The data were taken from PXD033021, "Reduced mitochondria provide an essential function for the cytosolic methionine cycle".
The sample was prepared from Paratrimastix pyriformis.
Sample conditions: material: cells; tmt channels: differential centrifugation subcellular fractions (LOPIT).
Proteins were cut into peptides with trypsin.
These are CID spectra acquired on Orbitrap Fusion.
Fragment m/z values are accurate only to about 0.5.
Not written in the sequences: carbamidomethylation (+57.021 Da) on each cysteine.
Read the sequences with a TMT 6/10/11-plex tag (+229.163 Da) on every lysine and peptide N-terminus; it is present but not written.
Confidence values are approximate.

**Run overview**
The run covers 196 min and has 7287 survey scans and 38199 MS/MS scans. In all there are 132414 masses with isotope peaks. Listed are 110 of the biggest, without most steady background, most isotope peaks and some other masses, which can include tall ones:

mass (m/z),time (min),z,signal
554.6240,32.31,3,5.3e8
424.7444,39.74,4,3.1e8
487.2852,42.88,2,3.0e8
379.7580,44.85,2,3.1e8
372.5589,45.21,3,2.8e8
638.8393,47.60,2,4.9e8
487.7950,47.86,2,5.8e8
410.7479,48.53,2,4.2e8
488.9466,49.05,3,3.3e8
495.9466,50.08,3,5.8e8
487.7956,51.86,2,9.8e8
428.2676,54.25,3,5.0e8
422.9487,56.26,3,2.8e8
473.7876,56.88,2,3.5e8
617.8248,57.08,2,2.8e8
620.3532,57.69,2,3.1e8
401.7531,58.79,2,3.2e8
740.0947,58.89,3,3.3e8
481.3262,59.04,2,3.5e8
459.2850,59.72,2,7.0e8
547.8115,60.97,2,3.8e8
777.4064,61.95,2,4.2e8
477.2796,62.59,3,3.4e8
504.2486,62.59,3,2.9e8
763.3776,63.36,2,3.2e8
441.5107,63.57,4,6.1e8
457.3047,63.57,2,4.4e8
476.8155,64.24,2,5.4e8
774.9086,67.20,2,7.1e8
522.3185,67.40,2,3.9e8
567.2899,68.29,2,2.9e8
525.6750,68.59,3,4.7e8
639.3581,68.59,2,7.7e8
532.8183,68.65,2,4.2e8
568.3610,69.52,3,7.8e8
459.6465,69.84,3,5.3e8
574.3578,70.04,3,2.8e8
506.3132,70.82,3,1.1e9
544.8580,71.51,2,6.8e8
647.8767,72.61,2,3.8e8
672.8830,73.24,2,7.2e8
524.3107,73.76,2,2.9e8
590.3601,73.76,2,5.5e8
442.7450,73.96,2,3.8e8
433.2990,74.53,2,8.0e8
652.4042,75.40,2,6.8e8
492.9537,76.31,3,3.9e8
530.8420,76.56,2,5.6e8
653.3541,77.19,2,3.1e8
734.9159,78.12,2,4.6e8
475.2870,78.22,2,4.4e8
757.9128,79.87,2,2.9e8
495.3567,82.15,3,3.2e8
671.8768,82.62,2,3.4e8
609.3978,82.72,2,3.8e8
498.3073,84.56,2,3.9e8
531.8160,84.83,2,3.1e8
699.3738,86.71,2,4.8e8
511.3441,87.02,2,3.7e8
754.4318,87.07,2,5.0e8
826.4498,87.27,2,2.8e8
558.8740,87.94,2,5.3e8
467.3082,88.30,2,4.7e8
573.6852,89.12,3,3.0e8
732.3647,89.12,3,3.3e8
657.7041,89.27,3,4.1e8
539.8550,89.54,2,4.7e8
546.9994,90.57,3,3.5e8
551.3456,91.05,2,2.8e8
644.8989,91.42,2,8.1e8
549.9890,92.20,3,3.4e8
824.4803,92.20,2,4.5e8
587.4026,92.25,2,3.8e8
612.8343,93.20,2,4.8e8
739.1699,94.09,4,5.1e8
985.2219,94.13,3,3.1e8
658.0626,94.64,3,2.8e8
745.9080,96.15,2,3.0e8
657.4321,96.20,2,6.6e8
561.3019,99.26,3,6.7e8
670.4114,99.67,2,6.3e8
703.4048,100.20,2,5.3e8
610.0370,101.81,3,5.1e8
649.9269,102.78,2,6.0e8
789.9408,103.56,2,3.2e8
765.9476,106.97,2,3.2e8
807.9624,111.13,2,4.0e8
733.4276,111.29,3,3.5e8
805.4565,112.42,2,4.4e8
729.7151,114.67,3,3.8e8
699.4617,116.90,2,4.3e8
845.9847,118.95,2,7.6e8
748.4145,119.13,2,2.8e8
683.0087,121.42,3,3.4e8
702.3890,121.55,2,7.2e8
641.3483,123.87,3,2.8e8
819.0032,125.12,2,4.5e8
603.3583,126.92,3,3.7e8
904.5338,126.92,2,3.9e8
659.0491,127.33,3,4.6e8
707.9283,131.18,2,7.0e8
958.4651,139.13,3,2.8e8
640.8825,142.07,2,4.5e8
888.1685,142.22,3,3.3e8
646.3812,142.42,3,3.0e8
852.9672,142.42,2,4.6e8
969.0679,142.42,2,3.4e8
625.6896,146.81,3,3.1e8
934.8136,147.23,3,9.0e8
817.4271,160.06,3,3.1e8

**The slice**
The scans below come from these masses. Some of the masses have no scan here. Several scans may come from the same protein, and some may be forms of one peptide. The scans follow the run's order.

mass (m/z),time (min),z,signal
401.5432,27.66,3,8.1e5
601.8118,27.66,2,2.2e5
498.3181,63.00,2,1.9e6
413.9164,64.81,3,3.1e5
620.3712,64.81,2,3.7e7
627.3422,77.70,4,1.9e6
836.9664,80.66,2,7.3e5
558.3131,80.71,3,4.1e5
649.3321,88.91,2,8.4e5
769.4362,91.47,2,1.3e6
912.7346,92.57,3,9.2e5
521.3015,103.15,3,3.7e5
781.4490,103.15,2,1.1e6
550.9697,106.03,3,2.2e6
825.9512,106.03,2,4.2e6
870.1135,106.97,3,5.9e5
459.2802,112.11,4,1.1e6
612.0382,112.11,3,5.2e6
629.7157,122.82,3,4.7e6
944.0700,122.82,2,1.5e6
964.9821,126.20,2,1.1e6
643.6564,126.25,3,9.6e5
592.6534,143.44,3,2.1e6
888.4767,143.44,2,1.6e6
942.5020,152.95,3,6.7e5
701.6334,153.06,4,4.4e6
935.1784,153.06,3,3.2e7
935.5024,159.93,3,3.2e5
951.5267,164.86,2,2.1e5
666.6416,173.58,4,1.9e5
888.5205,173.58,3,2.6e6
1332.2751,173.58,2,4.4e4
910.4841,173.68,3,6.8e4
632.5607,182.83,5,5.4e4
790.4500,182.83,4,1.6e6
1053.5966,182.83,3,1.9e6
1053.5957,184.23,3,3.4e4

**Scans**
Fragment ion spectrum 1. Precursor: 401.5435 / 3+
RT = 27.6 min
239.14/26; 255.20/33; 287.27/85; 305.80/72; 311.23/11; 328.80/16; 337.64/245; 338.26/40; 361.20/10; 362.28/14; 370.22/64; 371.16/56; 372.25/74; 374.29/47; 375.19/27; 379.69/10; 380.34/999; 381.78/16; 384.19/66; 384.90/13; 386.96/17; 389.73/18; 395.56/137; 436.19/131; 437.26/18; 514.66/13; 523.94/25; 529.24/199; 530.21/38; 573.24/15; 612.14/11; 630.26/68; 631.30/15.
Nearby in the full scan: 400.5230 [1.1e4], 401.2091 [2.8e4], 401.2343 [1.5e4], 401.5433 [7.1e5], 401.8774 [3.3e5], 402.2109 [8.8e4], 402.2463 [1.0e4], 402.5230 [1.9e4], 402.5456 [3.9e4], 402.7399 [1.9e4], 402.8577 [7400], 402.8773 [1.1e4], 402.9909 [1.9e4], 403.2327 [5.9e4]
Matched peaks: 287.27 [y5++ or b1+]; 337.64 [y6++]; 372.25 [a2+]; 384.19 [b5++]; 395.56 [precursor-H2O+++]; 436.19 [y4+]; 437.26 [y4+ M+1]; 529.24 [b3+]; 530.21 [b3+ M+1]; 630.26 [b4+]; 631.30 [b4+ M+1]
Candidates:
#1 GIETHGM[Oxidation]GR (prob. 0.99)
From: Lactate dehydrogenase (PAPYR_7734, A0ABQ8UGB2)

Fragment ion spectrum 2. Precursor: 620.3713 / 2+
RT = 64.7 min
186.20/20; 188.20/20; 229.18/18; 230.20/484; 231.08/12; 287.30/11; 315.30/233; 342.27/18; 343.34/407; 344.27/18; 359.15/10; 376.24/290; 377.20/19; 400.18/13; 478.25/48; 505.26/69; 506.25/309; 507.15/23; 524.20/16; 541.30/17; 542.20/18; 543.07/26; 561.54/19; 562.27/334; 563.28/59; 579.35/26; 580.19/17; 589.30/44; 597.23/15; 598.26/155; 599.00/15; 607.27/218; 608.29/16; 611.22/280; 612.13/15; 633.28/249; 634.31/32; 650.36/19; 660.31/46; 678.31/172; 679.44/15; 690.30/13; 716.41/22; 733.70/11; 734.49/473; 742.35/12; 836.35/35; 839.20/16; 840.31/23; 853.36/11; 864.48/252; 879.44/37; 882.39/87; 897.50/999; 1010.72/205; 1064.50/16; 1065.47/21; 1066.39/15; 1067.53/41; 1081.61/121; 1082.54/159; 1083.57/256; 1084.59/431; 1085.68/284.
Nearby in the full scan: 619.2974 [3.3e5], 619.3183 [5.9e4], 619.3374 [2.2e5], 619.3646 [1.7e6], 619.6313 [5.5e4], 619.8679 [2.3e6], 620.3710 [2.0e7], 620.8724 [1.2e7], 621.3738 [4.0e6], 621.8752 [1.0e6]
Matched peaks: 315.30 [a1+]; 343.34 [b1+]; 376.24 [y1+]; 377.20 [y1+ M+1]; 478.25 [a2+]; 505.26 [y2+]; 506.25 [b2+]; 507.15 [b2+ M+1]; 562.27 [y3+]; 563.28 [y3+ M+1]; 579.35 [a3+]; 589.30 [b3-H2O+]; 607.27 [b3+]; 608.29 [b3+ M+1]; 611.22 [precursor-H2O++]; 633.28 [y4+]; 634.31 [y4+ M+1]; 660.31 [b4-H2O+]; 678.31 [b4+]; 679.44 [b4+ M+1]; 716.41 [y5-H2O+]; 734.49 [y5+]; 836.35 [a6+]; 864.48 [b6+]; 879.44 [y6-H2O+]; 897.50 [y6+]
Candidates:
#1 IYTAGEK (prob. 0.99)
From: Lactate dehydrogenase (PAPYR_7734, A0ABQ8UGB2)

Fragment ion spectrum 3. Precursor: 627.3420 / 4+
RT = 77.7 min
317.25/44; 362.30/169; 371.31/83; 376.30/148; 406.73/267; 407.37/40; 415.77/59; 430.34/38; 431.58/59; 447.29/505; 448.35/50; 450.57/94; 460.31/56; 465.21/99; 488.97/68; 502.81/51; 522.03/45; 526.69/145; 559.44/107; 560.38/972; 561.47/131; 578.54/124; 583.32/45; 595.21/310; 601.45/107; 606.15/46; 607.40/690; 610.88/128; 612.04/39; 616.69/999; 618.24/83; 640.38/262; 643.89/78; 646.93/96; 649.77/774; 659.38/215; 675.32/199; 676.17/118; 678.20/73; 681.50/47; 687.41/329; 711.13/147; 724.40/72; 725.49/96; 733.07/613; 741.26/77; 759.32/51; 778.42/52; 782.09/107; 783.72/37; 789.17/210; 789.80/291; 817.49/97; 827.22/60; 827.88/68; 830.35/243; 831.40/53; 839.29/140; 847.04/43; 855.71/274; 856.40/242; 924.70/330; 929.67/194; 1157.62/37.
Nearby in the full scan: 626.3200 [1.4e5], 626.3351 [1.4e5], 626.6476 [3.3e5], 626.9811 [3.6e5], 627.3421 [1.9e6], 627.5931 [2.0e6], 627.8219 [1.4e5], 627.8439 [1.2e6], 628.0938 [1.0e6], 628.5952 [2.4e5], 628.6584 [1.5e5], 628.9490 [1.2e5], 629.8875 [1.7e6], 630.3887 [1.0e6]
Matched peaks: 376.30 [y1+]; 430.34 [y2-NH3+]; 447.29 [y2+]; 448.35 [y2+ M+1]; 450.57 [y11+++]; 460.31 [b2+]; 526.69 [y13+++]; 560.38 [y3+]; 561.47 [y3+ M+1]; 578.54 [y9++]; 616.69 [b16+++]; 640.38 [b4-H2O+]; 646.93 [y10++]; 649.77 [b17+++]; 659.38 [y4+]; 675.32 [y11++]; 687.41 [b18+++]; 733.07 [y12++]; 759.32 [b5+]; 778.42 [y5-H2O+]; 789.80 [y13++]; 830.35 [b6+]; 831.40 [b6+ M+1]; 839.29 [y14++]; 847.04 [b15-H2O++]; 855.71 [b15++]; 924.70 [b16++]; 929.67 [b7+]; 1157.62 [b9+]
Candidates:
#1 ETPTTAVIDGHNGMGHVIAK (prob. 0.99)
From: Lactate dehydrogenase (PAPYR_7734, A0ABQ8UGB2)

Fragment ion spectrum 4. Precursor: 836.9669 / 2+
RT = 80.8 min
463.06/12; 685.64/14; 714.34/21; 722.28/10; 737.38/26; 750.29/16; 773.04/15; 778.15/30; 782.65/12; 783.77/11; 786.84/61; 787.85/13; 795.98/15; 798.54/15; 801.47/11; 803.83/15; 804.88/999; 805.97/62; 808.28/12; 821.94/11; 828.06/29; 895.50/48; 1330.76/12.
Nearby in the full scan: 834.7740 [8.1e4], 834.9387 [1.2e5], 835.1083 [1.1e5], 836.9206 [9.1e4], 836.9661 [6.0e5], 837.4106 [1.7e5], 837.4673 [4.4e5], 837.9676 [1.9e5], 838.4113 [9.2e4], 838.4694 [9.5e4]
Matched peaks: 828.06 [precursor-H2O++]; 895.50 [y8+]; 1330.76 [b11+]
Candidates:
#1 AGM[Oxidation]SSVPLTIQPAR (prob. 0.90)
From: EGF-like domain-containing protein (PAPYR_3801, A0ABQ8ULK1)

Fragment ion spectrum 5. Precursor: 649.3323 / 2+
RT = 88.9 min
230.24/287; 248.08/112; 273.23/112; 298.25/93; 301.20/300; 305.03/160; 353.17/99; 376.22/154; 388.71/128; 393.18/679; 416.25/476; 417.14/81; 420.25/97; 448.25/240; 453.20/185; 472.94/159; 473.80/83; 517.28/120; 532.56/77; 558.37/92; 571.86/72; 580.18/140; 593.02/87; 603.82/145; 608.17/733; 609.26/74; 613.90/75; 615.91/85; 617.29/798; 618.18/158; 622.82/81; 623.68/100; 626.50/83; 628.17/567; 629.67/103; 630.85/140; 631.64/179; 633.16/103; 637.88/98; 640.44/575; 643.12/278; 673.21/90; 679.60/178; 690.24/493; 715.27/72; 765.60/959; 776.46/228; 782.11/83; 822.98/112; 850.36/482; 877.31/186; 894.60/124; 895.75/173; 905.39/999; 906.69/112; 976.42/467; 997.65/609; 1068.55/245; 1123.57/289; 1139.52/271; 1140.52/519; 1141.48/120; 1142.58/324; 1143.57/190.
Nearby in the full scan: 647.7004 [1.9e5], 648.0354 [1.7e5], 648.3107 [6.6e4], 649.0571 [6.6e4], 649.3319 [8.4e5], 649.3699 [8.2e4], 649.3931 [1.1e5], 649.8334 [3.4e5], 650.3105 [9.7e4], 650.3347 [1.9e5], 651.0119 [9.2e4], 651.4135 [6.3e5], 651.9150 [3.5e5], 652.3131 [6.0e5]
Matched peaks: 273.23 [a1+]; 301.20 [b1+]; 376.22 [y3-NH3+]; 393.18 [y3+]; 420.25 [a2+]; 448.25 [b2+]; 608.17 [b3+]; 609.26 [b3+ M+1]; 640.44 [precursor-H2O++]; 690.24 [y6+]; 776.46 [b5+]; 850.36 [y7+]; 905.39 [b6+]; 976.42 [b7+]; 1123.57 [b8+]
Candidates:
#1 AFCPAEAFR (prob. 0.99)
From: Lactate dehydrogenase (PAPYR_7734, A0ABQ8UGB2)

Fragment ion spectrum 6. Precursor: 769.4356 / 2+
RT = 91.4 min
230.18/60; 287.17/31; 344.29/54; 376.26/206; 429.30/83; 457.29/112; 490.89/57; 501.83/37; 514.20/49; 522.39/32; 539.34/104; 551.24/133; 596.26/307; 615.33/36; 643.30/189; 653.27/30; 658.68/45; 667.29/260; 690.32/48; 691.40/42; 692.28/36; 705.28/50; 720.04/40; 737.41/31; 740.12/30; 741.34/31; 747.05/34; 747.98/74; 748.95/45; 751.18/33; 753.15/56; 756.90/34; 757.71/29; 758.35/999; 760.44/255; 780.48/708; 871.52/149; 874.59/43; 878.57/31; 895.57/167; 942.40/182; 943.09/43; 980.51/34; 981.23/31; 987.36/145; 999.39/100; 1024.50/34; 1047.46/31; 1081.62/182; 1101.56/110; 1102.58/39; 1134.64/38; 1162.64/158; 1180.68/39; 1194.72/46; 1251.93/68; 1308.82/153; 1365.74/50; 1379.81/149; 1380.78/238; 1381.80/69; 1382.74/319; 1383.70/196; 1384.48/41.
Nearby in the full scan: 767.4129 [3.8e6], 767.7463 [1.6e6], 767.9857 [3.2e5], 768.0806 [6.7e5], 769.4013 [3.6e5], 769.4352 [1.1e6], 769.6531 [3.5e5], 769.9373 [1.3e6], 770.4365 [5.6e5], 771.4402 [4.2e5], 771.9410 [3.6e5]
Matched peaks: 287.17 [b1+]; 344.29 [b2+]; 376.26 [y1+]; 429.30 [a3+]; 457.29 [b3+]; 514.20 [b4+]; 522.39 [y2-NH3+]; 539.34 [y2+]; 596.26 [y3+]; 615.33 [a5+]; 643.30 [b5+]; 667.29 [y4+]; 758.35 [b6+]; 760.44 [precursor-H2O++]; 780.48 [y5+]; 871.52 [b7+]; 878.57 [y6-NH3+]; 895.57 [y6+]; 942.40 [b8+]; 999.39 [b9+]; 1024.50 [y7+]; 1081.62 [y8+]; 1134.64 [a10+]; 1162.64 [b10+]; 1194.72 [y9+]
Candidates:
#1 GGLGEDLAGYK (prob. 0.99)
From: Lactate dehydrogenase (PAPYR_7734, A0ABQ8UGB2)

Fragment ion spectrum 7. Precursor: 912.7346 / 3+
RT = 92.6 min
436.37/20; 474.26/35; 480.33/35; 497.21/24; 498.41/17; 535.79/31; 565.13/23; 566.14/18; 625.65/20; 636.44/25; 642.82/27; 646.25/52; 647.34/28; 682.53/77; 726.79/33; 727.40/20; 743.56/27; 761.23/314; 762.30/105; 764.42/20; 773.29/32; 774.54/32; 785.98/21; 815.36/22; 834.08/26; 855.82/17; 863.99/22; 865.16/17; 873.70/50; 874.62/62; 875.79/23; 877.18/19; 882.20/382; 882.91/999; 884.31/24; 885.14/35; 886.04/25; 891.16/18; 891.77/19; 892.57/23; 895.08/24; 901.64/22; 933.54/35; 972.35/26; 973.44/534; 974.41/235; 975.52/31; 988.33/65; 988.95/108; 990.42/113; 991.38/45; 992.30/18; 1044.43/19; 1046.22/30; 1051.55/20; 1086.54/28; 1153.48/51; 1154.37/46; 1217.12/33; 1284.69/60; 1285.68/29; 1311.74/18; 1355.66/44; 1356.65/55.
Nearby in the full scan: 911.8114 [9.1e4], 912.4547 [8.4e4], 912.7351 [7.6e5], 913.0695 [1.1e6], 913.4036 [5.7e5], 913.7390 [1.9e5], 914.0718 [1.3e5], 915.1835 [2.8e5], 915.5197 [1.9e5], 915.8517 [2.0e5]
Matched peaks: 436.37 [y3+]; 474.26 [b2+]; 636.44 [y5+]; 646.25 [b4+]; 647.34 [b4+ M+1]; 761.23 [b5+]; 762.30 [b5+ M+1]; 773.29 [y6+]; 834.08 [y14++]; 882.20 [y15++]; 933.54 [y7+]; 973.44 [b7+]; 974.41 [b7+ M+1]; 990.42 [y8+]; 991.38 [y8+ M+1]; 1046.22 [y18++]; 1086.54 [b18++]; 1153.48 [y9+]; 1154.37 [y9+ M+1]; 1284.69 [y10+]; 1285.68 [y10+ M+1]; 1355.66 [y11+]
Candidates:
#1 EDGDDPDPPTLAMYGCHAEFNR (prob. 0.99)
From: Right handed beta helix domain-containing protein (PAPYR_5098, A0ABQ8UM34)

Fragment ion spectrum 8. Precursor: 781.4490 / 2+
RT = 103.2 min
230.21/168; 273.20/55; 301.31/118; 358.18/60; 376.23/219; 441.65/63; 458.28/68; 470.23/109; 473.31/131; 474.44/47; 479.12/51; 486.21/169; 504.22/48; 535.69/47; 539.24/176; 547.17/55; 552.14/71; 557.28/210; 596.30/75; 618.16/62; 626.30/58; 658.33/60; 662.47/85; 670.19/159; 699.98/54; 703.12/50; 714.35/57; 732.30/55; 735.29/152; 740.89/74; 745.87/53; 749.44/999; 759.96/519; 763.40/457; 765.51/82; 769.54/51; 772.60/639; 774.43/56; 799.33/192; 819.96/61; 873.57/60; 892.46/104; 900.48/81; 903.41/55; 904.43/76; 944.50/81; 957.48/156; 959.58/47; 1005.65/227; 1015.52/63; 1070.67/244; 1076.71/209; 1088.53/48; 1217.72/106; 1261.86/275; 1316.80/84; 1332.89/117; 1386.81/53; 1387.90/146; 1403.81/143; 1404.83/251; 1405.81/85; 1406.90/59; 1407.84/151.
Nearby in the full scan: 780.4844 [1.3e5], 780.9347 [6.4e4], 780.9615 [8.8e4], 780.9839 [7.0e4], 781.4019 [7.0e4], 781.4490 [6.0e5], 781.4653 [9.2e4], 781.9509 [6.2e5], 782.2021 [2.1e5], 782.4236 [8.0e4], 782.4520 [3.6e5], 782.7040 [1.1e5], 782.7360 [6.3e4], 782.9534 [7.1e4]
Matched peaks: 273.20 [a1+]; 301.31 [b1+]; 358.18 [b2+]; 458.28 [a3+]; 486.21 [b3+]; 539.24 [b4-H2O+]; 557.28 [b4+]; 662.47 [y6+]; 670.19 [b5+]; 763.40 [y7+]; 772.60 [precursor-H2O++]; 799.33 [b6+]; 892.46 [y8+]; 900.48 [b7+]; 957.48 [b8+]; 1005.65 [y9+]; 1070.67 [b9+]; 1076.71 [y10+]; 1217.72 [b10+]; 1261.86 [y12+]; 1316.80 [b11+]; 1387.90 [b12+]
Candidates:
#1 AGQALETGLFVAR (prob. 0.99)
From: Right handed beta helix domain-containing protein (PAPYR_5098, A0ABQ8UM34)

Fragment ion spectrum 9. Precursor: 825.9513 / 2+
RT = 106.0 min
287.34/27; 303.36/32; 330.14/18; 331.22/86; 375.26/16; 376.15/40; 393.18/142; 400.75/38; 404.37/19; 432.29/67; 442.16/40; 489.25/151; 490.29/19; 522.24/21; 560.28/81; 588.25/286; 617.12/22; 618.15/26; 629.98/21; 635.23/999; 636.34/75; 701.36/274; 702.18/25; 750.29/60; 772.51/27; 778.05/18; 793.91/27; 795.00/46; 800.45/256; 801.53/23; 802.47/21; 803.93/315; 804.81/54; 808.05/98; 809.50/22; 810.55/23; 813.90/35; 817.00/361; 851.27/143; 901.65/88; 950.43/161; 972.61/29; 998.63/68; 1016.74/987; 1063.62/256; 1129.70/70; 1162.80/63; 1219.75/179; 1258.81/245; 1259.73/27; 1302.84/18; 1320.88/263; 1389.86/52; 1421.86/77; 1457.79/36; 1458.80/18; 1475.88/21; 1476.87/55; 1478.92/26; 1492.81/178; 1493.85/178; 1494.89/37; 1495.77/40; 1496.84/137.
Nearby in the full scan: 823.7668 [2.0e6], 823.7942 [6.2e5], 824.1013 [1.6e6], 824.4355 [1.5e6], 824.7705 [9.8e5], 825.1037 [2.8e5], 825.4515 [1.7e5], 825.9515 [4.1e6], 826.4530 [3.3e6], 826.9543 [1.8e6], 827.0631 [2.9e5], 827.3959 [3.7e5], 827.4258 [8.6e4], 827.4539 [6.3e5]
Matched peaks: 303.36 [a1+]; 331.22 [b1+]; 375.26 [y3-H2O+]; 393.18 [y3+]; 404.37 [a2+]; 432.29 [b2+]; 489.25 [b3+]; 490.29 [b3+ M+1]; 522.24 [y4+]; 560.28 [a4+]; 588.25 [b4+]; 618.15 [y5-NH3+]; 635.23 [y5+]; 636.34 [y5+ M+1]; 701.36 [b5+]; 702.18 [b5+ M+1]; 750.29 [y6+]; 772.51 [a6+]; 800.45 [b6+]; 801.53 [b6+ M+1]; 817.00 [precursor-H2O++]; 851.27 [y7+]; 901.65 [b7+]; 950.43 [y8+]; 998.63 [b8-H2O+]; 1016.74 [b8+]; 1063.62 [y9+]; 1129.70 [b9+]; 1162.80 [y10+]; 1219.75 [y11+]; 1258.81 [b10+]; 1259.73 [b10+ M+1]; 1320.88 [y12+]; 1389.86 [b11+]; 1476.87 [b12+]
Candidates:
#1 TTGVLVTDLEMSR (prob. 0.99)
From: Right handed beta helix domain-containing protein (PAPYR_5098, A0ABQ8UM34)

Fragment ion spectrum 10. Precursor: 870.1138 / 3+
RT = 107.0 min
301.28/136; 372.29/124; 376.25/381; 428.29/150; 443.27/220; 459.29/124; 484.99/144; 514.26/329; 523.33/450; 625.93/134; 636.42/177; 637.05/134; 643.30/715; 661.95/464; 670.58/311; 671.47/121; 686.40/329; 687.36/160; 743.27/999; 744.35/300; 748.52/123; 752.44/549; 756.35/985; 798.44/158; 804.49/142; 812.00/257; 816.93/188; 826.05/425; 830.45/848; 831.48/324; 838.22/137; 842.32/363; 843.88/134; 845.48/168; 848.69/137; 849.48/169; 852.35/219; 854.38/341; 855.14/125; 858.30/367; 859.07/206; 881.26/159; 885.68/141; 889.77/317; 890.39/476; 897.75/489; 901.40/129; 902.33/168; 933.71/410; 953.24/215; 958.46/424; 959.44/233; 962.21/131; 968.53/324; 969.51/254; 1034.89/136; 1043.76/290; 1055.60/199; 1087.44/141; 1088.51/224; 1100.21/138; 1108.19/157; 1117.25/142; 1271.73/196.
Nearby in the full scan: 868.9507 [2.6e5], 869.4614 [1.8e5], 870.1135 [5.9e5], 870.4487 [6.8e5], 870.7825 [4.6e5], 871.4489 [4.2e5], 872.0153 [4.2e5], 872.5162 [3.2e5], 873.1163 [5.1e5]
Matched peaks: 301.28 [a1+]; 372.29 [y4++]; 376.25 [y1+]; 428.29 [b2+]; 484.99 [b7++]; 523.33 [y2+]; 625.93 [y9++]; 636.42 [b10++]; 670.58 [b4+]; 671.47 [b4+ M+1]; 686.40 [y3+]; 687.36 [y3+ M+1]; 743.27 [y4+]; 744.35 [y4+ M+1]; 752.44 [b12-H2O++]; 798.44 [b5+]; 812.00 [y13-H2O++]; 816.93 [b13-H2O++]; 826.05 [b13++]; 830.45 [y5+]; 831.48 [y5+ M+1]; 845.48 [b14-H2O++]; 854.38 [b14++]; 890.39 [b15++]; 901.40 [y6+]; 933.71 [b16++]; 953.24 [b17-H2O++]; 958.46 [y7+]; 959.44 [y7+ M+1]; 962.21 [b17++]; 968.53 [b7+]; 969.51 [b7+ M+1]; 1043.76 [b18++]; 1055.60 [b8+]; 1087.44 [y8+]; 1108.19 [b19-H2O++]; 1117.25 [b19++]; 1271.73 [b10+]
Candidates:
#1 VVIEQVASDTSYEGASGYM[Oxidation]K (prob. 0.99)
From: TatD-related DNase (PAPYR_7304, A0ABQ8UGM0)

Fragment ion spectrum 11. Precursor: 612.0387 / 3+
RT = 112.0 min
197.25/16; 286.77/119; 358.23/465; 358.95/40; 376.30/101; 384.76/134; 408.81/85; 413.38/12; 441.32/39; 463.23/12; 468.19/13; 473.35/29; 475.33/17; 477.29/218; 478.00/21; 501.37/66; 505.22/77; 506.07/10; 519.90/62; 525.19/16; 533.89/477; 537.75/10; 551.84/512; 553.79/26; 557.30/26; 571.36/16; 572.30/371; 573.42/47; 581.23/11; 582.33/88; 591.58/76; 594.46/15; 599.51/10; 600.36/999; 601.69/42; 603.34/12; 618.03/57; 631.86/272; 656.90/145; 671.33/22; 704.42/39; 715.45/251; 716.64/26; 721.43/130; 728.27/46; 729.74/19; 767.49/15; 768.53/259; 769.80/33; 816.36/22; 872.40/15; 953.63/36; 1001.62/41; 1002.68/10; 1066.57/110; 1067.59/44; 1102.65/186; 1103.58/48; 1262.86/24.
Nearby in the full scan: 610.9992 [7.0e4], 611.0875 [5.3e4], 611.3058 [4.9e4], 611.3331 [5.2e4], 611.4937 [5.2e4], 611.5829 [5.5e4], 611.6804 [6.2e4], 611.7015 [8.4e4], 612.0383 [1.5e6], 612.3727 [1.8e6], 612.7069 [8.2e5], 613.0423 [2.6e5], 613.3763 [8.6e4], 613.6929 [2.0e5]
Matched peaks: 286.77 [y3++]; 358.23 [y1-H2O+]; 376.30 [y1+]; 384.76 [y5++]; 441.32 [y6++]; 477.29 [b6++]; 505.22 [y7++]; 533.89 [b7++]; 553.79 [y8++]; 572.30 [y3+]; 573.42 [y3+ M+1]; 582.33 [b8++]; 631.86 [b9++]; 728.27 [b4+]; 768.53 [y5+]; 953.63 [b6+]; 1066.57 [b7+]; 1067.59 [b7+ M+1]; 1262.86 [b9+]
Candidates:
#1 HVDFPQLPVPVK (prob. 0.99)
From: EGF-like domain-containing protein (PAPYR_3801, A0ABQ8ULK1)

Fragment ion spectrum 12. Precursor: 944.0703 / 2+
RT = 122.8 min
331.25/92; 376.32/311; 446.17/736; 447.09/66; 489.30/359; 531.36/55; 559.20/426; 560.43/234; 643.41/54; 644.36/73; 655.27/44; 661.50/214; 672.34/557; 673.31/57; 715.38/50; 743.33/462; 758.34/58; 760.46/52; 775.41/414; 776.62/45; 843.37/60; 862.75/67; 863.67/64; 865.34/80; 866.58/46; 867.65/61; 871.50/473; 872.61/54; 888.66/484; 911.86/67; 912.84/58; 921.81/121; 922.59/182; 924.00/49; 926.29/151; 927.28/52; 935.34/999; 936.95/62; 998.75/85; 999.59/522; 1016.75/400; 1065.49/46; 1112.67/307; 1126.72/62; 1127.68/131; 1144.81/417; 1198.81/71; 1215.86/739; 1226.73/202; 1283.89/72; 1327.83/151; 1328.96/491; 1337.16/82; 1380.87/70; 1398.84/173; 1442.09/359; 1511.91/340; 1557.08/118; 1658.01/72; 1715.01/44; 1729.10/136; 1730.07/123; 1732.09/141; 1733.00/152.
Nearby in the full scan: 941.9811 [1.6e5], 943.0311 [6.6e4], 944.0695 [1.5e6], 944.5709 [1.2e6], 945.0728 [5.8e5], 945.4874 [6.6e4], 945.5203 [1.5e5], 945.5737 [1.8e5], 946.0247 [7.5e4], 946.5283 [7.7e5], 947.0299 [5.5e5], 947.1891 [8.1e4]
Matched peaks: 331.25 [b1+]; 376.32 [y1+]; 446.17 [b2+]; 447.09 [b2+ M+1]; 489.30 [y2+]; 531.36 [a3+]; 559.20 [b3+]; 643.41 [y4-H2O+]; 661.50 [y4+]; 672.34 [b4+]; 673.31 [b4+ M+1]; 715.38 [a5+]; 743.33 [b5+]; 775.41 [y5+]; 871.50 [b6+]; 872.61 [b6+ M+1]; 888.66 [y6+]; 935.34 [precursor-H2O++]; 998.75 [y7-H2O+]; 999.59 [b7+]; 1016.75 [y7+]; 1112.67 [b8+]; 1126.72 [y8-H2O+]; 1127.68 [y8-NH3+]; 1144.81 [y8+]; 1215.86 [y9+]; 1226.73 [b9+]; 1327.83 [b10+]; 1328.96 [y10+]; 1380.87 [b11-H2O+]; 1398.84 [b11+]; 1442.09 [y11+]; 1511.91 [b12+]; 1557.08 [y12+]
Candidates:
#1 TDILAQQLNTALK (prob. 0.99)
From: TatD-related DNase (PAPYR_7304, A0ABQ8UGM0)

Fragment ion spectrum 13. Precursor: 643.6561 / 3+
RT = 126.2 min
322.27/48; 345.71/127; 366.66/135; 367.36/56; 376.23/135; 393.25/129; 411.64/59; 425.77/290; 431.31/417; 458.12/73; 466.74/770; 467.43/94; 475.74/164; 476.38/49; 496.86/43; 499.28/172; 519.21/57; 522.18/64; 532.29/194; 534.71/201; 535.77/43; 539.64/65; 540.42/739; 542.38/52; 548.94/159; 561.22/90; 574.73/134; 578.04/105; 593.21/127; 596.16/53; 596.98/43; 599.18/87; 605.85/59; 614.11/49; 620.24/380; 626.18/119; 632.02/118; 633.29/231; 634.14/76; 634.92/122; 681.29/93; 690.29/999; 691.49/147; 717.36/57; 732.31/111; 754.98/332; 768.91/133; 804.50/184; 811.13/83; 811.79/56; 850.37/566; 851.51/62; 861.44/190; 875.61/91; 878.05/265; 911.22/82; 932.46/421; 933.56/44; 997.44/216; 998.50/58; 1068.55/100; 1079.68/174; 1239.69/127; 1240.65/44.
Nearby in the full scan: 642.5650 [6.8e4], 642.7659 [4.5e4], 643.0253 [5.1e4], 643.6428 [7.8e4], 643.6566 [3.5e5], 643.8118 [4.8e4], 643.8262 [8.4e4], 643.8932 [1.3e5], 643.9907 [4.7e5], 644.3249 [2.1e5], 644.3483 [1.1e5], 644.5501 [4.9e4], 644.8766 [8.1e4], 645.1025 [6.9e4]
Compared with scan 5, the neutral mass is about 631.30 Da heavier. The peaks in common include that scan's y3+, y6+ and y7+. Moved by the same mass: that scan's b1+ to 932.46 (b7+ here), b2+ to 1079.68 (b8+ here), b3+ to 1239.69 (b9+ here).
Matched peaks: 322.27 [y2+]; 345.71 [y6++]; 376.23 [y3-NH3+]; 393.25 [y3+]; 425.77 [y7++]; 431.31 [b6++]; 466.74 [b7++]; 499.28 [y8++]; 519.21 [b3+]; 522.18 [y4+]; 534.71 [y9++]; 540.42 [b8++]; 593.21 [y5+]; 599.18 [y10++]; 620.24 [b9++]; 633.29 [b4+]; 634.14 [b4+ M+1]; 690.29 [y6+]; 691.49 [y6+ M+1]; 732.31 [b5+ or y13-H2O++]; 768.91 [b12++]; 804.50 [b13++]; 850.37 [y7+]; 851.51 [y7+ M+1]; 861.44 [b6+]; 878.05 [b14++]; 932.46 [b7+]; 933.56 [b7+ M+1]; 997.44 [y8+]; 998.50 [y8+ M+1]; 1068.55 [y9+]; 1079.68 [b8+]; 1239.69 [b9+]; 1240.65 [b9+ M+1]
Candidates:
#1 FAANVEAFCPAEAFR (prob. 0.99)
From: Lactate dehydrogenase (PAPYR_7734, A0ABQ8UGB2)

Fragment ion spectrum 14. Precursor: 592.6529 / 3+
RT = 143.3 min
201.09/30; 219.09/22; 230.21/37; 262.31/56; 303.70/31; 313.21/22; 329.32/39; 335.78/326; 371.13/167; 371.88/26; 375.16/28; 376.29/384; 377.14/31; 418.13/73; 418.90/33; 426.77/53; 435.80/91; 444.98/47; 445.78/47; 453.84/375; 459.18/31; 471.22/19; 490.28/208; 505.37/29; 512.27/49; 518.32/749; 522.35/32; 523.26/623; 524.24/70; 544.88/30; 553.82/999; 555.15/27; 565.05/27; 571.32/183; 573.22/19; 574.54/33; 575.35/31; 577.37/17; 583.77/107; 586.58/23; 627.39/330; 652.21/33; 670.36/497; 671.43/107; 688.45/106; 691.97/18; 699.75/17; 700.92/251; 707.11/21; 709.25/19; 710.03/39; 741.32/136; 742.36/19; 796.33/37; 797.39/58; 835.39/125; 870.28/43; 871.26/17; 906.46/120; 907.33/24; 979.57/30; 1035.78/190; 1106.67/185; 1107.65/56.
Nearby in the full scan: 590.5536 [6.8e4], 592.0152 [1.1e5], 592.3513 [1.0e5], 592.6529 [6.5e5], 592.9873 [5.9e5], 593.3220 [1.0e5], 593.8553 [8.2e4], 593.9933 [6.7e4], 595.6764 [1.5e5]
Matched peaks: 262.31 [y2++]; 329.32 [b1+]; 335.78 [y3++]; 371.13 [y4++]; 376.29 [y1+]; 377.14 [y1+ M+1]; 435.80 [y5++]; 453.84 [b6++]; 505.37 [y2-H2O+]; 518.32 [b7++]; 523.26 [y2+]; 524.24 [y2+ M+1]; 553.82 [b8++]; 627.39 [b9++]; 670.36 [y3+]; 671.43 [y3+ M+1]; 688.45 [b4+]; 700.92 [b10++]; 741.32 [y4+]; 742.36 [y4+ M+1]; 835.39 [b5+]; 906.46 [b6+]; 907.33 [b6+ M+1]; 1106.67 [b8+]; 1107.65 [b8+ M+1]
Candidates:
#1 VPFDFAEAFM[Oxidation]K (prob. 0.99)
From: Lactate dehydrogenase (PAPYR_7734, A0ABQ8UGB2)

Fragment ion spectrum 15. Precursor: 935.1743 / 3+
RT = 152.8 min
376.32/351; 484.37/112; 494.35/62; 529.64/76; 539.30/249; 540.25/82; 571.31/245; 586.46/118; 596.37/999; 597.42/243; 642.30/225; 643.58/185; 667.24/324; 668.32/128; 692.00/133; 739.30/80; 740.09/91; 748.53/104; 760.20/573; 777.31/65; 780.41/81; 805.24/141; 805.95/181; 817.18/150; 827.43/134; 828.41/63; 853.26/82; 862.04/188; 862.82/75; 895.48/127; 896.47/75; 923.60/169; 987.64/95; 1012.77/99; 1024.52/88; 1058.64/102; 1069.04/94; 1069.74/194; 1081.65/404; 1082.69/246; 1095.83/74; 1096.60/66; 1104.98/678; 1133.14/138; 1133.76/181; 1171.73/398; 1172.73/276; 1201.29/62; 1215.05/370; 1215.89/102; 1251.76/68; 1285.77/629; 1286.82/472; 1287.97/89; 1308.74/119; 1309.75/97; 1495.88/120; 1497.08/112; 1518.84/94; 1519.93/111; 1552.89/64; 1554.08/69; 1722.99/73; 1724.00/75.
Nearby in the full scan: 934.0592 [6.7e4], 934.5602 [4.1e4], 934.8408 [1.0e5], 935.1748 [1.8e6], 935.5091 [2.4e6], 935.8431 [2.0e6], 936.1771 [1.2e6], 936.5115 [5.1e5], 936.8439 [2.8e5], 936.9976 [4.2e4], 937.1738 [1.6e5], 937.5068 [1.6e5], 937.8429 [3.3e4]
Against scan 6, the neutral mass is about 1265.64 Da heavier. Recurring here: scan 6's y1+, y2+, y3+, y4+, y5+, y6+ and y7+. Shifted by that mass: that scan's b1+ to 1552.89 (b13+ here), b3+ to 1722.99 (b15+ here).
Matched peaks: 376.32 [y1+]; 494.35 [b7++]; 539.30 [y2+]; 540.25 [y2+ M+1]; 571.31 [b3+]; 586.46 [b9++]; 596.37 [y3+]; 597.42 [y3+ M+1]; 642.30 [b4+]; 643.58 [b10++]; 667.24 [y4+]; 668.32 [y4+ M+1]; 692.00 [b11++]; 739.30 [b12-H2O++]; 748.53 [b12++]; 760.20 [y13++]; 777.31 [b13++]; 780.41 [y5+]; 805.24 [b14++]; 817.18 [y14++]; 827.43 [b6+]; 828.41 [b6+ M+1]; 853.26 [b15-H2O++]; 862.04 [b15++]; 895.48 [y6+]; 896.47 [y6+ M+1]; 987.64 [b7+]; 1012.77 [b18++]; 1024.52 [y7+]; 1058.64 [b8+]; 1069.04 [b19++]; 1081.65 [y8+ or y19++]; 1095.83 [b20-H2O++]; 1104.98 [b20++]; 1133.14 [b21++]; 1171.73 [b9+]; 1172.73 [b9+ M+1]; 1215.05 [b22++]; 1251.76 [y10+]; 1285.77 [b10+]; 1286.82 [b10+ M+1]; 1308.74 [y11+]; 1309.75 [y11+ M+1]; 1495.88 [b12+]; 1497.08 [b12+ M+1]; 1518.84 [y13+]; 1519.93 [y13+ M+1]; 1552.89 [b13+]; 1554.08 [b13+ M+1]; 1722.99 [b15+]; 1724.00 [b15+ M+1]
Candidates:
#1 DLIAGQCALNPLGGLGEDLAGYK (prob. 0.99)
From: Lactate dehydrogenase (PAPYR_7734, A0ABQ8UGB2)

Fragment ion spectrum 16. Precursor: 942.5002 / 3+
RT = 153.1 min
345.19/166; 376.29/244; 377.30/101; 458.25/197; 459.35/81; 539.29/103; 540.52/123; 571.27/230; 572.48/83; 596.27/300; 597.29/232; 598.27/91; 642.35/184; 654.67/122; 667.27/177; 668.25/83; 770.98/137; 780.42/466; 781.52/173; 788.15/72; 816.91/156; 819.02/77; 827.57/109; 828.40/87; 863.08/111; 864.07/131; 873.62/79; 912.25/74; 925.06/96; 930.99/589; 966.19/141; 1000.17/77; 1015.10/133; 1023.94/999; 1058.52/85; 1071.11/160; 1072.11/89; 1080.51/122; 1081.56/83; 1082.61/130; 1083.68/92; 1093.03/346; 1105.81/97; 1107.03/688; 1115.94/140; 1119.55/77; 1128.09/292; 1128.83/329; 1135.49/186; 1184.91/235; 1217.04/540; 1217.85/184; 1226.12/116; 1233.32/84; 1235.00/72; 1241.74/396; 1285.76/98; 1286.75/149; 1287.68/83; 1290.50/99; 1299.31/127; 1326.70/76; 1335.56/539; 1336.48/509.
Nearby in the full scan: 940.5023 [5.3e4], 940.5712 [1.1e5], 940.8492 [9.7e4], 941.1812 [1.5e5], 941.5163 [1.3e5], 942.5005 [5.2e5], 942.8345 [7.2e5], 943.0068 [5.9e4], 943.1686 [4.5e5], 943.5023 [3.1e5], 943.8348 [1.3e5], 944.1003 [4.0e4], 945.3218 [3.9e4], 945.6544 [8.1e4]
Matched peaks: none made
Candidates: unknown

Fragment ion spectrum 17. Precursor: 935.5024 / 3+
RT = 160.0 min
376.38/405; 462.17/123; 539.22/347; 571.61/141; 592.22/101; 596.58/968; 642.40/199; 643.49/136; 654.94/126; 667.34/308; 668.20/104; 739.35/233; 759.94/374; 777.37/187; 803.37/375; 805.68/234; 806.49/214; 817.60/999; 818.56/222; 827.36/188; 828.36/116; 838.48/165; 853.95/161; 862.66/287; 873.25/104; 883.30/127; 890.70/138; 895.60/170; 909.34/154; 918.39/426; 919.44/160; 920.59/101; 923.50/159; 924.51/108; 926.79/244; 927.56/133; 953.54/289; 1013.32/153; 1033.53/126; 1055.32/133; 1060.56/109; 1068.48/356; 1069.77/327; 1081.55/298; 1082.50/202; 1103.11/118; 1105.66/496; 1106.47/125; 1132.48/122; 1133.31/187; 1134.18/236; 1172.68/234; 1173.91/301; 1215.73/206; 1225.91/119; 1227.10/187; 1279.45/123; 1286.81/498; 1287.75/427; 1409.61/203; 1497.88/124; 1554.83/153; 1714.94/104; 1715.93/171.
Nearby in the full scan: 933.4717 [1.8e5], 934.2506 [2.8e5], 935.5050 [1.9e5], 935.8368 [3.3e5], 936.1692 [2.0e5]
Relative to scan 15, the neutral mass is about 0.98 Da heavier. The peaks in common include scan 15's b4+, b13++, y1+, y2+, y3+, y4+, y6+ and y13++.
Matched peaks: 376.38 [y1+]; 539.22 [y2+]; 571.61 [b3+]; 596.58 [y3+]; 642.40 [b4+]; 654.94 [y11++]; 667.34 [y4+]; 668.20 [y4+ M+1]; 759.94 [y13++]; 777.37 [b13++]; 862.66 [b15++]; 895.60 [y6+]; 909.34 [y16++]; 1013.32 [b18++]; 1060.56 [b19-H2O++]; 1069.77 [b19++]; 1081.55 [y8+]; 1082.50 [y8+ M+1]; 1172.68 [b9+]; 1173.91 [y21++]; 1286.81 [b10+]; 1287.75 [b10+ M+1]
Candidates:
#1 DLIAGQ[Deamidated]CALNPLGGLGEDLAGYK (prob. 0.65)
#2 DLIAGQCALN[Deamidated]PLGGLGEDLAGYK (prob. 0.30)
From: Lactate dehydrogenase (PAPYR_7734, A0ABQ8UGB2)

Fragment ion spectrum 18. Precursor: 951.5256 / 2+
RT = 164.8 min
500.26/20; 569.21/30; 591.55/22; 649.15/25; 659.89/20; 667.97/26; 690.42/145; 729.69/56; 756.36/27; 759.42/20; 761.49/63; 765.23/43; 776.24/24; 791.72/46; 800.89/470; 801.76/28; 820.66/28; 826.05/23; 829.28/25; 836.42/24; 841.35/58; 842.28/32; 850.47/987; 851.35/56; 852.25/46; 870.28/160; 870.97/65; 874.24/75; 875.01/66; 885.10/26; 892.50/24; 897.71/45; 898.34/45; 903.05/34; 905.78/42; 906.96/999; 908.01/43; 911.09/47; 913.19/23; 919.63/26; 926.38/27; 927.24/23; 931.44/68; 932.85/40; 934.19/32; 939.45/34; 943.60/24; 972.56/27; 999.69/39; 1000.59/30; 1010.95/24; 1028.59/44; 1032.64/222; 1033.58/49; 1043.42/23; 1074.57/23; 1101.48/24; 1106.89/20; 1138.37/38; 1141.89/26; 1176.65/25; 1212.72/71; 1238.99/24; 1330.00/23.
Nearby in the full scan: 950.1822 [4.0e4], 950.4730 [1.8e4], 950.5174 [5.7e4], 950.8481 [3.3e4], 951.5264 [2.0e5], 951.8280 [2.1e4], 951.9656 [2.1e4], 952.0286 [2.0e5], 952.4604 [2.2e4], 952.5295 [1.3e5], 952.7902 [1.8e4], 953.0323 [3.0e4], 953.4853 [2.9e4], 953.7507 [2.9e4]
Matched peaks: 690.42 [b4+]; 761.49 [b5+]; 1028.59 [y11+]; 1032.64 [b8+]; 1033.58 [b8+ M+1]; 1212.72 [y13+]
Candidates:
#1 DVFVALGTPAEEAAVIA (prob. 0.90)
From: Lactate dehydrogenase (PAPYR_7734, A0ABQ8UGB2)

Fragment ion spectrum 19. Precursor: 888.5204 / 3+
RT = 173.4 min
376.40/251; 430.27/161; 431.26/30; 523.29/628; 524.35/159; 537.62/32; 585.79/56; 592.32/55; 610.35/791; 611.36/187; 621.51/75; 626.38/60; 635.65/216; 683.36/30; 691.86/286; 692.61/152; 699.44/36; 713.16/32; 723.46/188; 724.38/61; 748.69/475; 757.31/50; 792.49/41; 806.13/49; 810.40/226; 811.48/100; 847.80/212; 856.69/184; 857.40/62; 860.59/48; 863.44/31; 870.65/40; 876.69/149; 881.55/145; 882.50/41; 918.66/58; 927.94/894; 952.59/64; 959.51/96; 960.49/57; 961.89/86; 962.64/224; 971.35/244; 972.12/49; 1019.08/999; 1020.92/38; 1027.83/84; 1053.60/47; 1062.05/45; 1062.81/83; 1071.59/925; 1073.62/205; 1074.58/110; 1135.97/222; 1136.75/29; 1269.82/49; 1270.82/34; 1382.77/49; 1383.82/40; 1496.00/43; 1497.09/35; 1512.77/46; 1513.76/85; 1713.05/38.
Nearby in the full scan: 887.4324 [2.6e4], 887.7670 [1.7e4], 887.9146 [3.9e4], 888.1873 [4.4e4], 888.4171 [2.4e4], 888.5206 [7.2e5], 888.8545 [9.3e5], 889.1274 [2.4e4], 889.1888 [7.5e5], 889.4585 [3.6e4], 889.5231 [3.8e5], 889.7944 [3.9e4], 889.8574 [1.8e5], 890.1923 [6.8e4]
Matched peaks: 376.40 [y1+]; 430.27 [b2+]; 431.26 [b2+ M+1]; 523.29 [y2+]; 524.35 [y2+ M+1]; 592.32 [y3-H2O+]; 610.35 [y3+]; 611.36 [y3+ M+1]; 626.38 [b4+]; 635.65 [b10++]; 691.86 [b11++]; 723.46 [y4+]; 724.38 [y4+ M+1]; 748.69 [b12++]; 792.49 [y5-H2O+]; 806.13 [b13++]; 810.40 [y5+]; 811.48 [y5+ M+1]; 856.69 [b14++]; 860.59 [b6+]; 863.44 [y6-H2O+]; 881.55 [y6+]; 882.50 [y6+ M+1]; 918.66 [b16-H2O++]; 927.94 [b16++]; 952.59 [y7+]; 959.51 [b7+]; 960.49 [b7+ M+1]; 971.35 [b17++]; 1019.08 [b18-H2O++ or y17++]; 1027.83 [b18++]; 1053.60 [y8+]; 1062.05 [b19-H2O++]; 1071.59 [b19++]; 1073.62 [b8+]; 1074.58 [b8+ M+1]; 1269.82 [b10+]; 1270.82 [b10+ M+1]; 1382.77 [b11+]; 1383.82 [b11+ M+1]; 1496.00 [b12+]; 1497.09 [b12+ M+1]
Candidates:
#1 TVPVSFVNPVLLDTAASLSFK (prob. 0.99)
From: Right handed beta helix domain-containing protein (PAPYR_5098, A0ABQ8UM34)

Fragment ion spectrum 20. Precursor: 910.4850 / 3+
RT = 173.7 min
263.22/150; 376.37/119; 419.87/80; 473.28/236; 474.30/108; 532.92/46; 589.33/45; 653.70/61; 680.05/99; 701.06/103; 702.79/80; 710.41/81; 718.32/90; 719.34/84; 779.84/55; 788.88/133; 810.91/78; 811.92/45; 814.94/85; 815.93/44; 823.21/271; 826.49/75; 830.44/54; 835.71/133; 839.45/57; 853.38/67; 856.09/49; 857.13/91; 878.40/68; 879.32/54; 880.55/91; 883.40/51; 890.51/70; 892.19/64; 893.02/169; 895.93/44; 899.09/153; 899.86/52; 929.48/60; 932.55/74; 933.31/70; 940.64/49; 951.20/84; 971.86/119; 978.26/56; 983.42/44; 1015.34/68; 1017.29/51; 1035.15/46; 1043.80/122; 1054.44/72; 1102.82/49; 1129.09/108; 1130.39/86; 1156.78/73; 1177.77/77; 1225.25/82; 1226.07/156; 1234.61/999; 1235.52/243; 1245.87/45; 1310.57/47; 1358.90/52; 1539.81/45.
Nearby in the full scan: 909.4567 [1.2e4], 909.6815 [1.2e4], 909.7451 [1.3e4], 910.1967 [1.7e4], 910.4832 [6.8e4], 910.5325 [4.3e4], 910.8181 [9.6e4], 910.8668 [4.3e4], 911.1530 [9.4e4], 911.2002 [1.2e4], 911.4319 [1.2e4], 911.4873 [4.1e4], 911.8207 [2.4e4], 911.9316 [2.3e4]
Matched peaks: 263.22 [y2+]; 376.37 [y3+]; 419.87 [b6++]; 473.28 [b3+]; 532.92 [b8++]; 589.33 [b9++]; 710.41 [b11++]; 810.91 [b13++]; 830.44 [b14-H2O++]; 839.45 [b14++]; 951.20 [y9+]; 971.86 [b16++]; 1015.34 [b17++]; 1043.80 [b18++]; 1129.09 [y21++]; 1225.25 [b22-H2O++]; 1234.61 [b22++]; 1310.57 [y13+]
Candidates:
#1 AATLHDLIIELNSGTYSGPGNLPF (prob. 0.99)
From: Right handed beta helix domain-containing protein (PAPYR_5098, A0ABQ8UM34)

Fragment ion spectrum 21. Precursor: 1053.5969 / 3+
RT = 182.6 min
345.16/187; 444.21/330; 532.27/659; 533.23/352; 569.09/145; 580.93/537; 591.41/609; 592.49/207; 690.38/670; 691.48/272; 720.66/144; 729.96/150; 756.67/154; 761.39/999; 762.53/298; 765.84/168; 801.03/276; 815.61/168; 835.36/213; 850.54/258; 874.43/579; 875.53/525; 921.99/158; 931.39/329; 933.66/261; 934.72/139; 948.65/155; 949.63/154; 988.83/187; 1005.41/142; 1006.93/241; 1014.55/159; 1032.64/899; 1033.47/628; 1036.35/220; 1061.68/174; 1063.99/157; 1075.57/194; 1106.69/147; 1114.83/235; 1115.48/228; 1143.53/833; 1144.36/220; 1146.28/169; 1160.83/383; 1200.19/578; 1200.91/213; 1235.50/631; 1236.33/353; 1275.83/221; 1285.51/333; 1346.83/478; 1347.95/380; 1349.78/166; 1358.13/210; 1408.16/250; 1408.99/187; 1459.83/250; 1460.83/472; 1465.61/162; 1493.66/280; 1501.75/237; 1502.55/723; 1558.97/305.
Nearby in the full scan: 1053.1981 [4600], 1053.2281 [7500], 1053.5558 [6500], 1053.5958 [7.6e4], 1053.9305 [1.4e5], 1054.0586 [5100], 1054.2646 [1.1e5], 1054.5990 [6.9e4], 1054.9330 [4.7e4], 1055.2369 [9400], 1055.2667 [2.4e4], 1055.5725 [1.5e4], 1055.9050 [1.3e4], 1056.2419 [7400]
Relative to scan 18, this peptide measures about 1256.73 Da heavier. The peaks in common include scan 18's b4+, b5+ and b8+.
Matched peaks: 345.16 [b1+]; 444.21 [b2+]; 532.27 [y2+]; 580.93 [y8++]; 591.41 [b3+]; 592.49 [b3+ M+1]; 690.38 [b4+]; 691.48 [b4+ M+1]; 761.39 [b5+]; 762.53 [b5+ M+1]; 765.84 [b13++]; 801.03 [b14++]; 815.61 [y13++]; 835.36 [y5+]; 850.54 [b15++]; 874.43 [b6+]; 931.39 [b7+]; 933.66 [b17-H2O++]; 948.65 [y6+]; 1014.55 [b8-H2O+]; 1032.64 [b8+]; 1033.47 [b8+ M+1]; 1061.68 [y7+]; 1063.99 [y18++]; 1114.83 [y19++]; 1143.53 [y20++]; 1160.83 [y8+]; 1235.50 [y22++]; 1275.83 [y9+]; 1346.83 [y10+]; 1347.95 [y10+ M+1]; 1358.13 [y24++]; 1408.16 [y25++]; 1459.83 [y11+]; 1558.97 [y12+]
Candidates:
#1 DVFVALGTPAEEAAVIADVLITSDKR (prob. 0.99)
From: Lactate dehydrogenase (PAPYR_7734, A0ABQ8UGB2)

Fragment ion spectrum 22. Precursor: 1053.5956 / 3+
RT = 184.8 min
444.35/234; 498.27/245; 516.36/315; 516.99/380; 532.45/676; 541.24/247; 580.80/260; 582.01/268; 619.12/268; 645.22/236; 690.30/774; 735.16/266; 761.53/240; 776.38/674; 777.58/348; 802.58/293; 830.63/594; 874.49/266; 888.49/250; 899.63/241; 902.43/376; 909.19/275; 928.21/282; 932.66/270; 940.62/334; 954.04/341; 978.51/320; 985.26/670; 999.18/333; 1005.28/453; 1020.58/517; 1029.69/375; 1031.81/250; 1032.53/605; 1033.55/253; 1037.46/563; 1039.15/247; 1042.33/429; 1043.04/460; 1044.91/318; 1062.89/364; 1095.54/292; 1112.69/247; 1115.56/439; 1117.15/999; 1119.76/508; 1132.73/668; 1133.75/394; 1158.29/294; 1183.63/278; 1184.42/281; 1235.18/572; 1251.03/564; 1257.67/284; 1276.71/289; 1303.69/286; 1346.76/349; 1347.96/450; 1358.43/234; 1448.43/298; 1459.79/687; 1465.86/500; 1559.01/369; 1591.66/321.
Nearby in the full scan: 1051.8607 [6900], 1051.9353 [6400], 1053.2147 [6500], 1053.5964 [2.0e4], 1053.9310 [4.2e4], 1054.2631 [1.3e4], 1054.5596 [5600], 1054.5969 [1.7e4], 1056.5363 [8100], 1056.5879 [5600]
Same precursor as scan 21, but 2 min later. Shared peaks include scan 21's b8+, y2+, y8++, y10+, y11+, y12+, y22++ and y24++.
Matched peaks: 444.35 [b2+]; 532.45 [y2+]; 580.80 [y8++]; 690.30 [b4+]; 761.53 [b5+]; 874.49 [b6+]; 1032.53 [b8+]; 1033.55 [b8+ M+1]; 1183.63 [b10-NH3+]; 1235.18 [y22++]; 1257.67 [y9-H2O+]; 1346.76 [y10+]; 1358.43 [y24++]; 1459.79 [y11+]; 1559.01 [y12+]
Candidates:
#1 DVFVALGTPAEEAAVIADVLITSDKR (prob. 0.90)
From: Lactate dehydrogenase (PAPYR_7734, A0ABQ8UGB2)

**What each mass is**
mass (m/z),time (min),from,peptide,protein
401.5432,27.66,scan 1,GIETHGM[Oxidation]GR,Lactate dehydrogenase (A0ABQ8UGB2)
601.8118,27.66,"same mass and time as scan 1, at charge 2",GIETHGM[Oxidation]GR,Lactate dehydrogenase (A0ABQ8UGB2)
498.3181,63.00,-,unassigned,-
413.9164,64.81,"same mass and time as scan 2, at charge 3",IYTAGEK,Lactate dehydrogenase (A0ABQ8UGB2)
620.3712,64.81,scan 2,IYTAGEK,Lactate dehydrogenase (A0ABQ8UGB2)
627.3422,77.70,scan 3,ETPTTAVIDGHNGMGHVIAK,Lactate dehydrogenase (A0ABQ8UGB2)
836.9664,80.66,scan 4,AGM[Oxidation]SSVPLTIQPAR,EGF-like domain-containing protein (A0ABQ8ULK1)
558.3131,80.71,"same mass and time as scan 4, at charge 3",AGM[Oxidation]SSVPLTIQPAR,EGF-like domain-containing protein (A0ABQ8ULK1)
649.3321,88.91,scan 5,AFCPAEAFR,Lactate dehydrogenase (A0ABQ8UGB2)
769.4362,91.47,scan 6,GGLGEDLAGYK,Lactate dehydrogenase (A0ABQ8UGB2)
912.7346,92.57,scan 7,EDGDDPDPPTLAMYGCHAEFNR,Right handed beta helix domain-containing protein (A0ABQ8UM34)
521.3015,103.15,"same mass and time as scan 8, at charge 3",AGQALETGLFVAR,Right handed beta helix domain-containing protein (A0ABQ8UM34)
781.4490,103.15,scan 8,AGQALETGLFVAR,Right handed beta helix domain-containing protein (A0ABQ8UM34)
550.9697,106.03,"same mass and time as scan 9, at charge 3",TTGVLVTDLEMSR,Right handed beta helix domain-containing protein (A0ABQ8UM34)
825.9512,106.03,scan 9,TTGVLVTDLEMSR,Right handed beta helix domain-containing protein (A0ABQ8UM34)
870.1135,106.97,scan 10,VVIEQVASDTSYEGASGYM[Oxidation]K,TatD-related DNase (A0ABQ8UGM0)
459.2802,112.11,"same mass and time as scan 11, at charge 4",HVDFPQLPVPVK,EGF-like domain-containing protein (A0ABQ8ULK1)
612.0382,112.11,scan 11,HVDFPQLPVPVK,EGF-like domain-containing protein (A0ABQ8ULK1)
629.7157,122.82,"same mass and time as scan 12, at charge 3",TDILAQQLNTALK,TatD-related DNase (A0ABQ8UGM0)
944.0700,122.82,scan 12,TDILAQQLNTALK,TatD-related DNase (A0ABQ8UGM0)
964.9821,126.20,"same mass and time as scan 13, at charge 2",FAANVEAFCPAEAFR,Lactate dehydrogenase (A0ABQ8UGB2)
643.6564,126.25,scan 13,FAANVEAFCPAEAFR,Lactate dehydrogenase (A0ABQ8UGB2)
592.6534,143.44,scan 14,VPFDFAEAFM[Oxidation]K,Lactate dehydrogenase (A0ABQ8UGB2)
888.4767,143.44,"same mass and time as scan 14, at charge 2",VPFDFAEAFM[Oxidation]K,Lactate dehydrogenase (A0ABQ8UGB2)
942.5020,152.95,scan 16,unassigned,-
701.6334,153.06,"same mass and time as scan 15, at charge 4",DLIAGQCALNPLGGLGEDLAGYK,Lactate dehydrogenase (A0ABQ8UGB2)
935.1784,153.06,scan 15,DLIAGQCALNPLGGLGEDLAGYK,Lactate dehydrogenase (A0ABQ8UGB2)
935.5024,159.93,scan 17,DLIAGQ[Deamidated]CALNPLGGLGEDLAGYK (site uncertain),Lactate dehydrogenase (A0ABQ8UGB2)
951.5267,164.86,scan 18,DVFVALGTPAEEAAVIA,Lactate dehydrogenase (A0ABQ8UGB2)
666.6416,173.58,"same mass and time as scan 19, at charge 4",TVPVSFVNPVLLDTAASLSFK,Right handed beta helix domain-containing protein (A0ABQ8UM34)
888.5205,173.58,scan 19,TVPVSFVNPVLLDTAASLSFK,Right handed beta helix domain-containing protein (A0ABQ8UM34)
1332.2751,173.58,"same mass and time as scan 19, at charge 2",TVPVSFVNPVLLDTAASLSFK,Right handed beta helix domain-containing protein (A0ABQ8UM34)
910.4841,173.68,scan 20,AATLHDLIIELNSGTYSGPGNLPF,Right handed beta helix domain-containing protein (A0ABQ8UM34)
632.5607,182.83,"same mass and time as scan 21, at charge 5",DVFVALGTPAEEAAVIADVLITSDKR,Lactate dehydrogenase (A0ABQ8UGB2)
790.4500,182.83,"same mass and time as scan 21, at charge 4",DVFVALGTPAEEAAVIADVLITSDKR,Lactate dehydrogenase (A0ABQ8UGB2)
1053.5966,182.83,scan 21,DVFVALGTPAEEAAVIADVLITSDKR,Lactate dehydrogenase (A0ABQ8UGB2)
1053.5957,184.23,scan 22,DVFVALGTPAEEAAVIADVLITSDKR,Lactate dehydrogenase (A0ABQ8UGB2)

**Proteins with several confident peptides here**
- Scans 1, 2, 3, 5, 6, 13, 14, 15, 17, 18, 21 and 22: 10 peptides of Lactate dehydrogenase (PAPYR_7734, A0ABQ8UGB2). These scans cover residues 94-139, 164-183, 309-331, 374-388 and 410-416 of its 1689 residues.
- Scans 4 and 11: 2 peptides of EGF-like domain-containing protein (PAPYR_3801, A0ABQ8ULK1). These scans cover residues 401-414 and 416-427 of its 472 residues.
- Scans 7, 8, 9, 19 and 20: 5 peptides of Right handed beta helix domain-containing protein (PAPYR_5098, A0ABQ8UM34). These scans cover residues 69-92, 264-276, 364-376, 662-683 and 928-948 of its 1047 residues.
- Scans 10 and 12: 2 peptides of TatD-related DNase (PAPYR_7304, A0ABQ8UGM0). These scans cover residues 350-362 and 369-388 of its 1110 residues.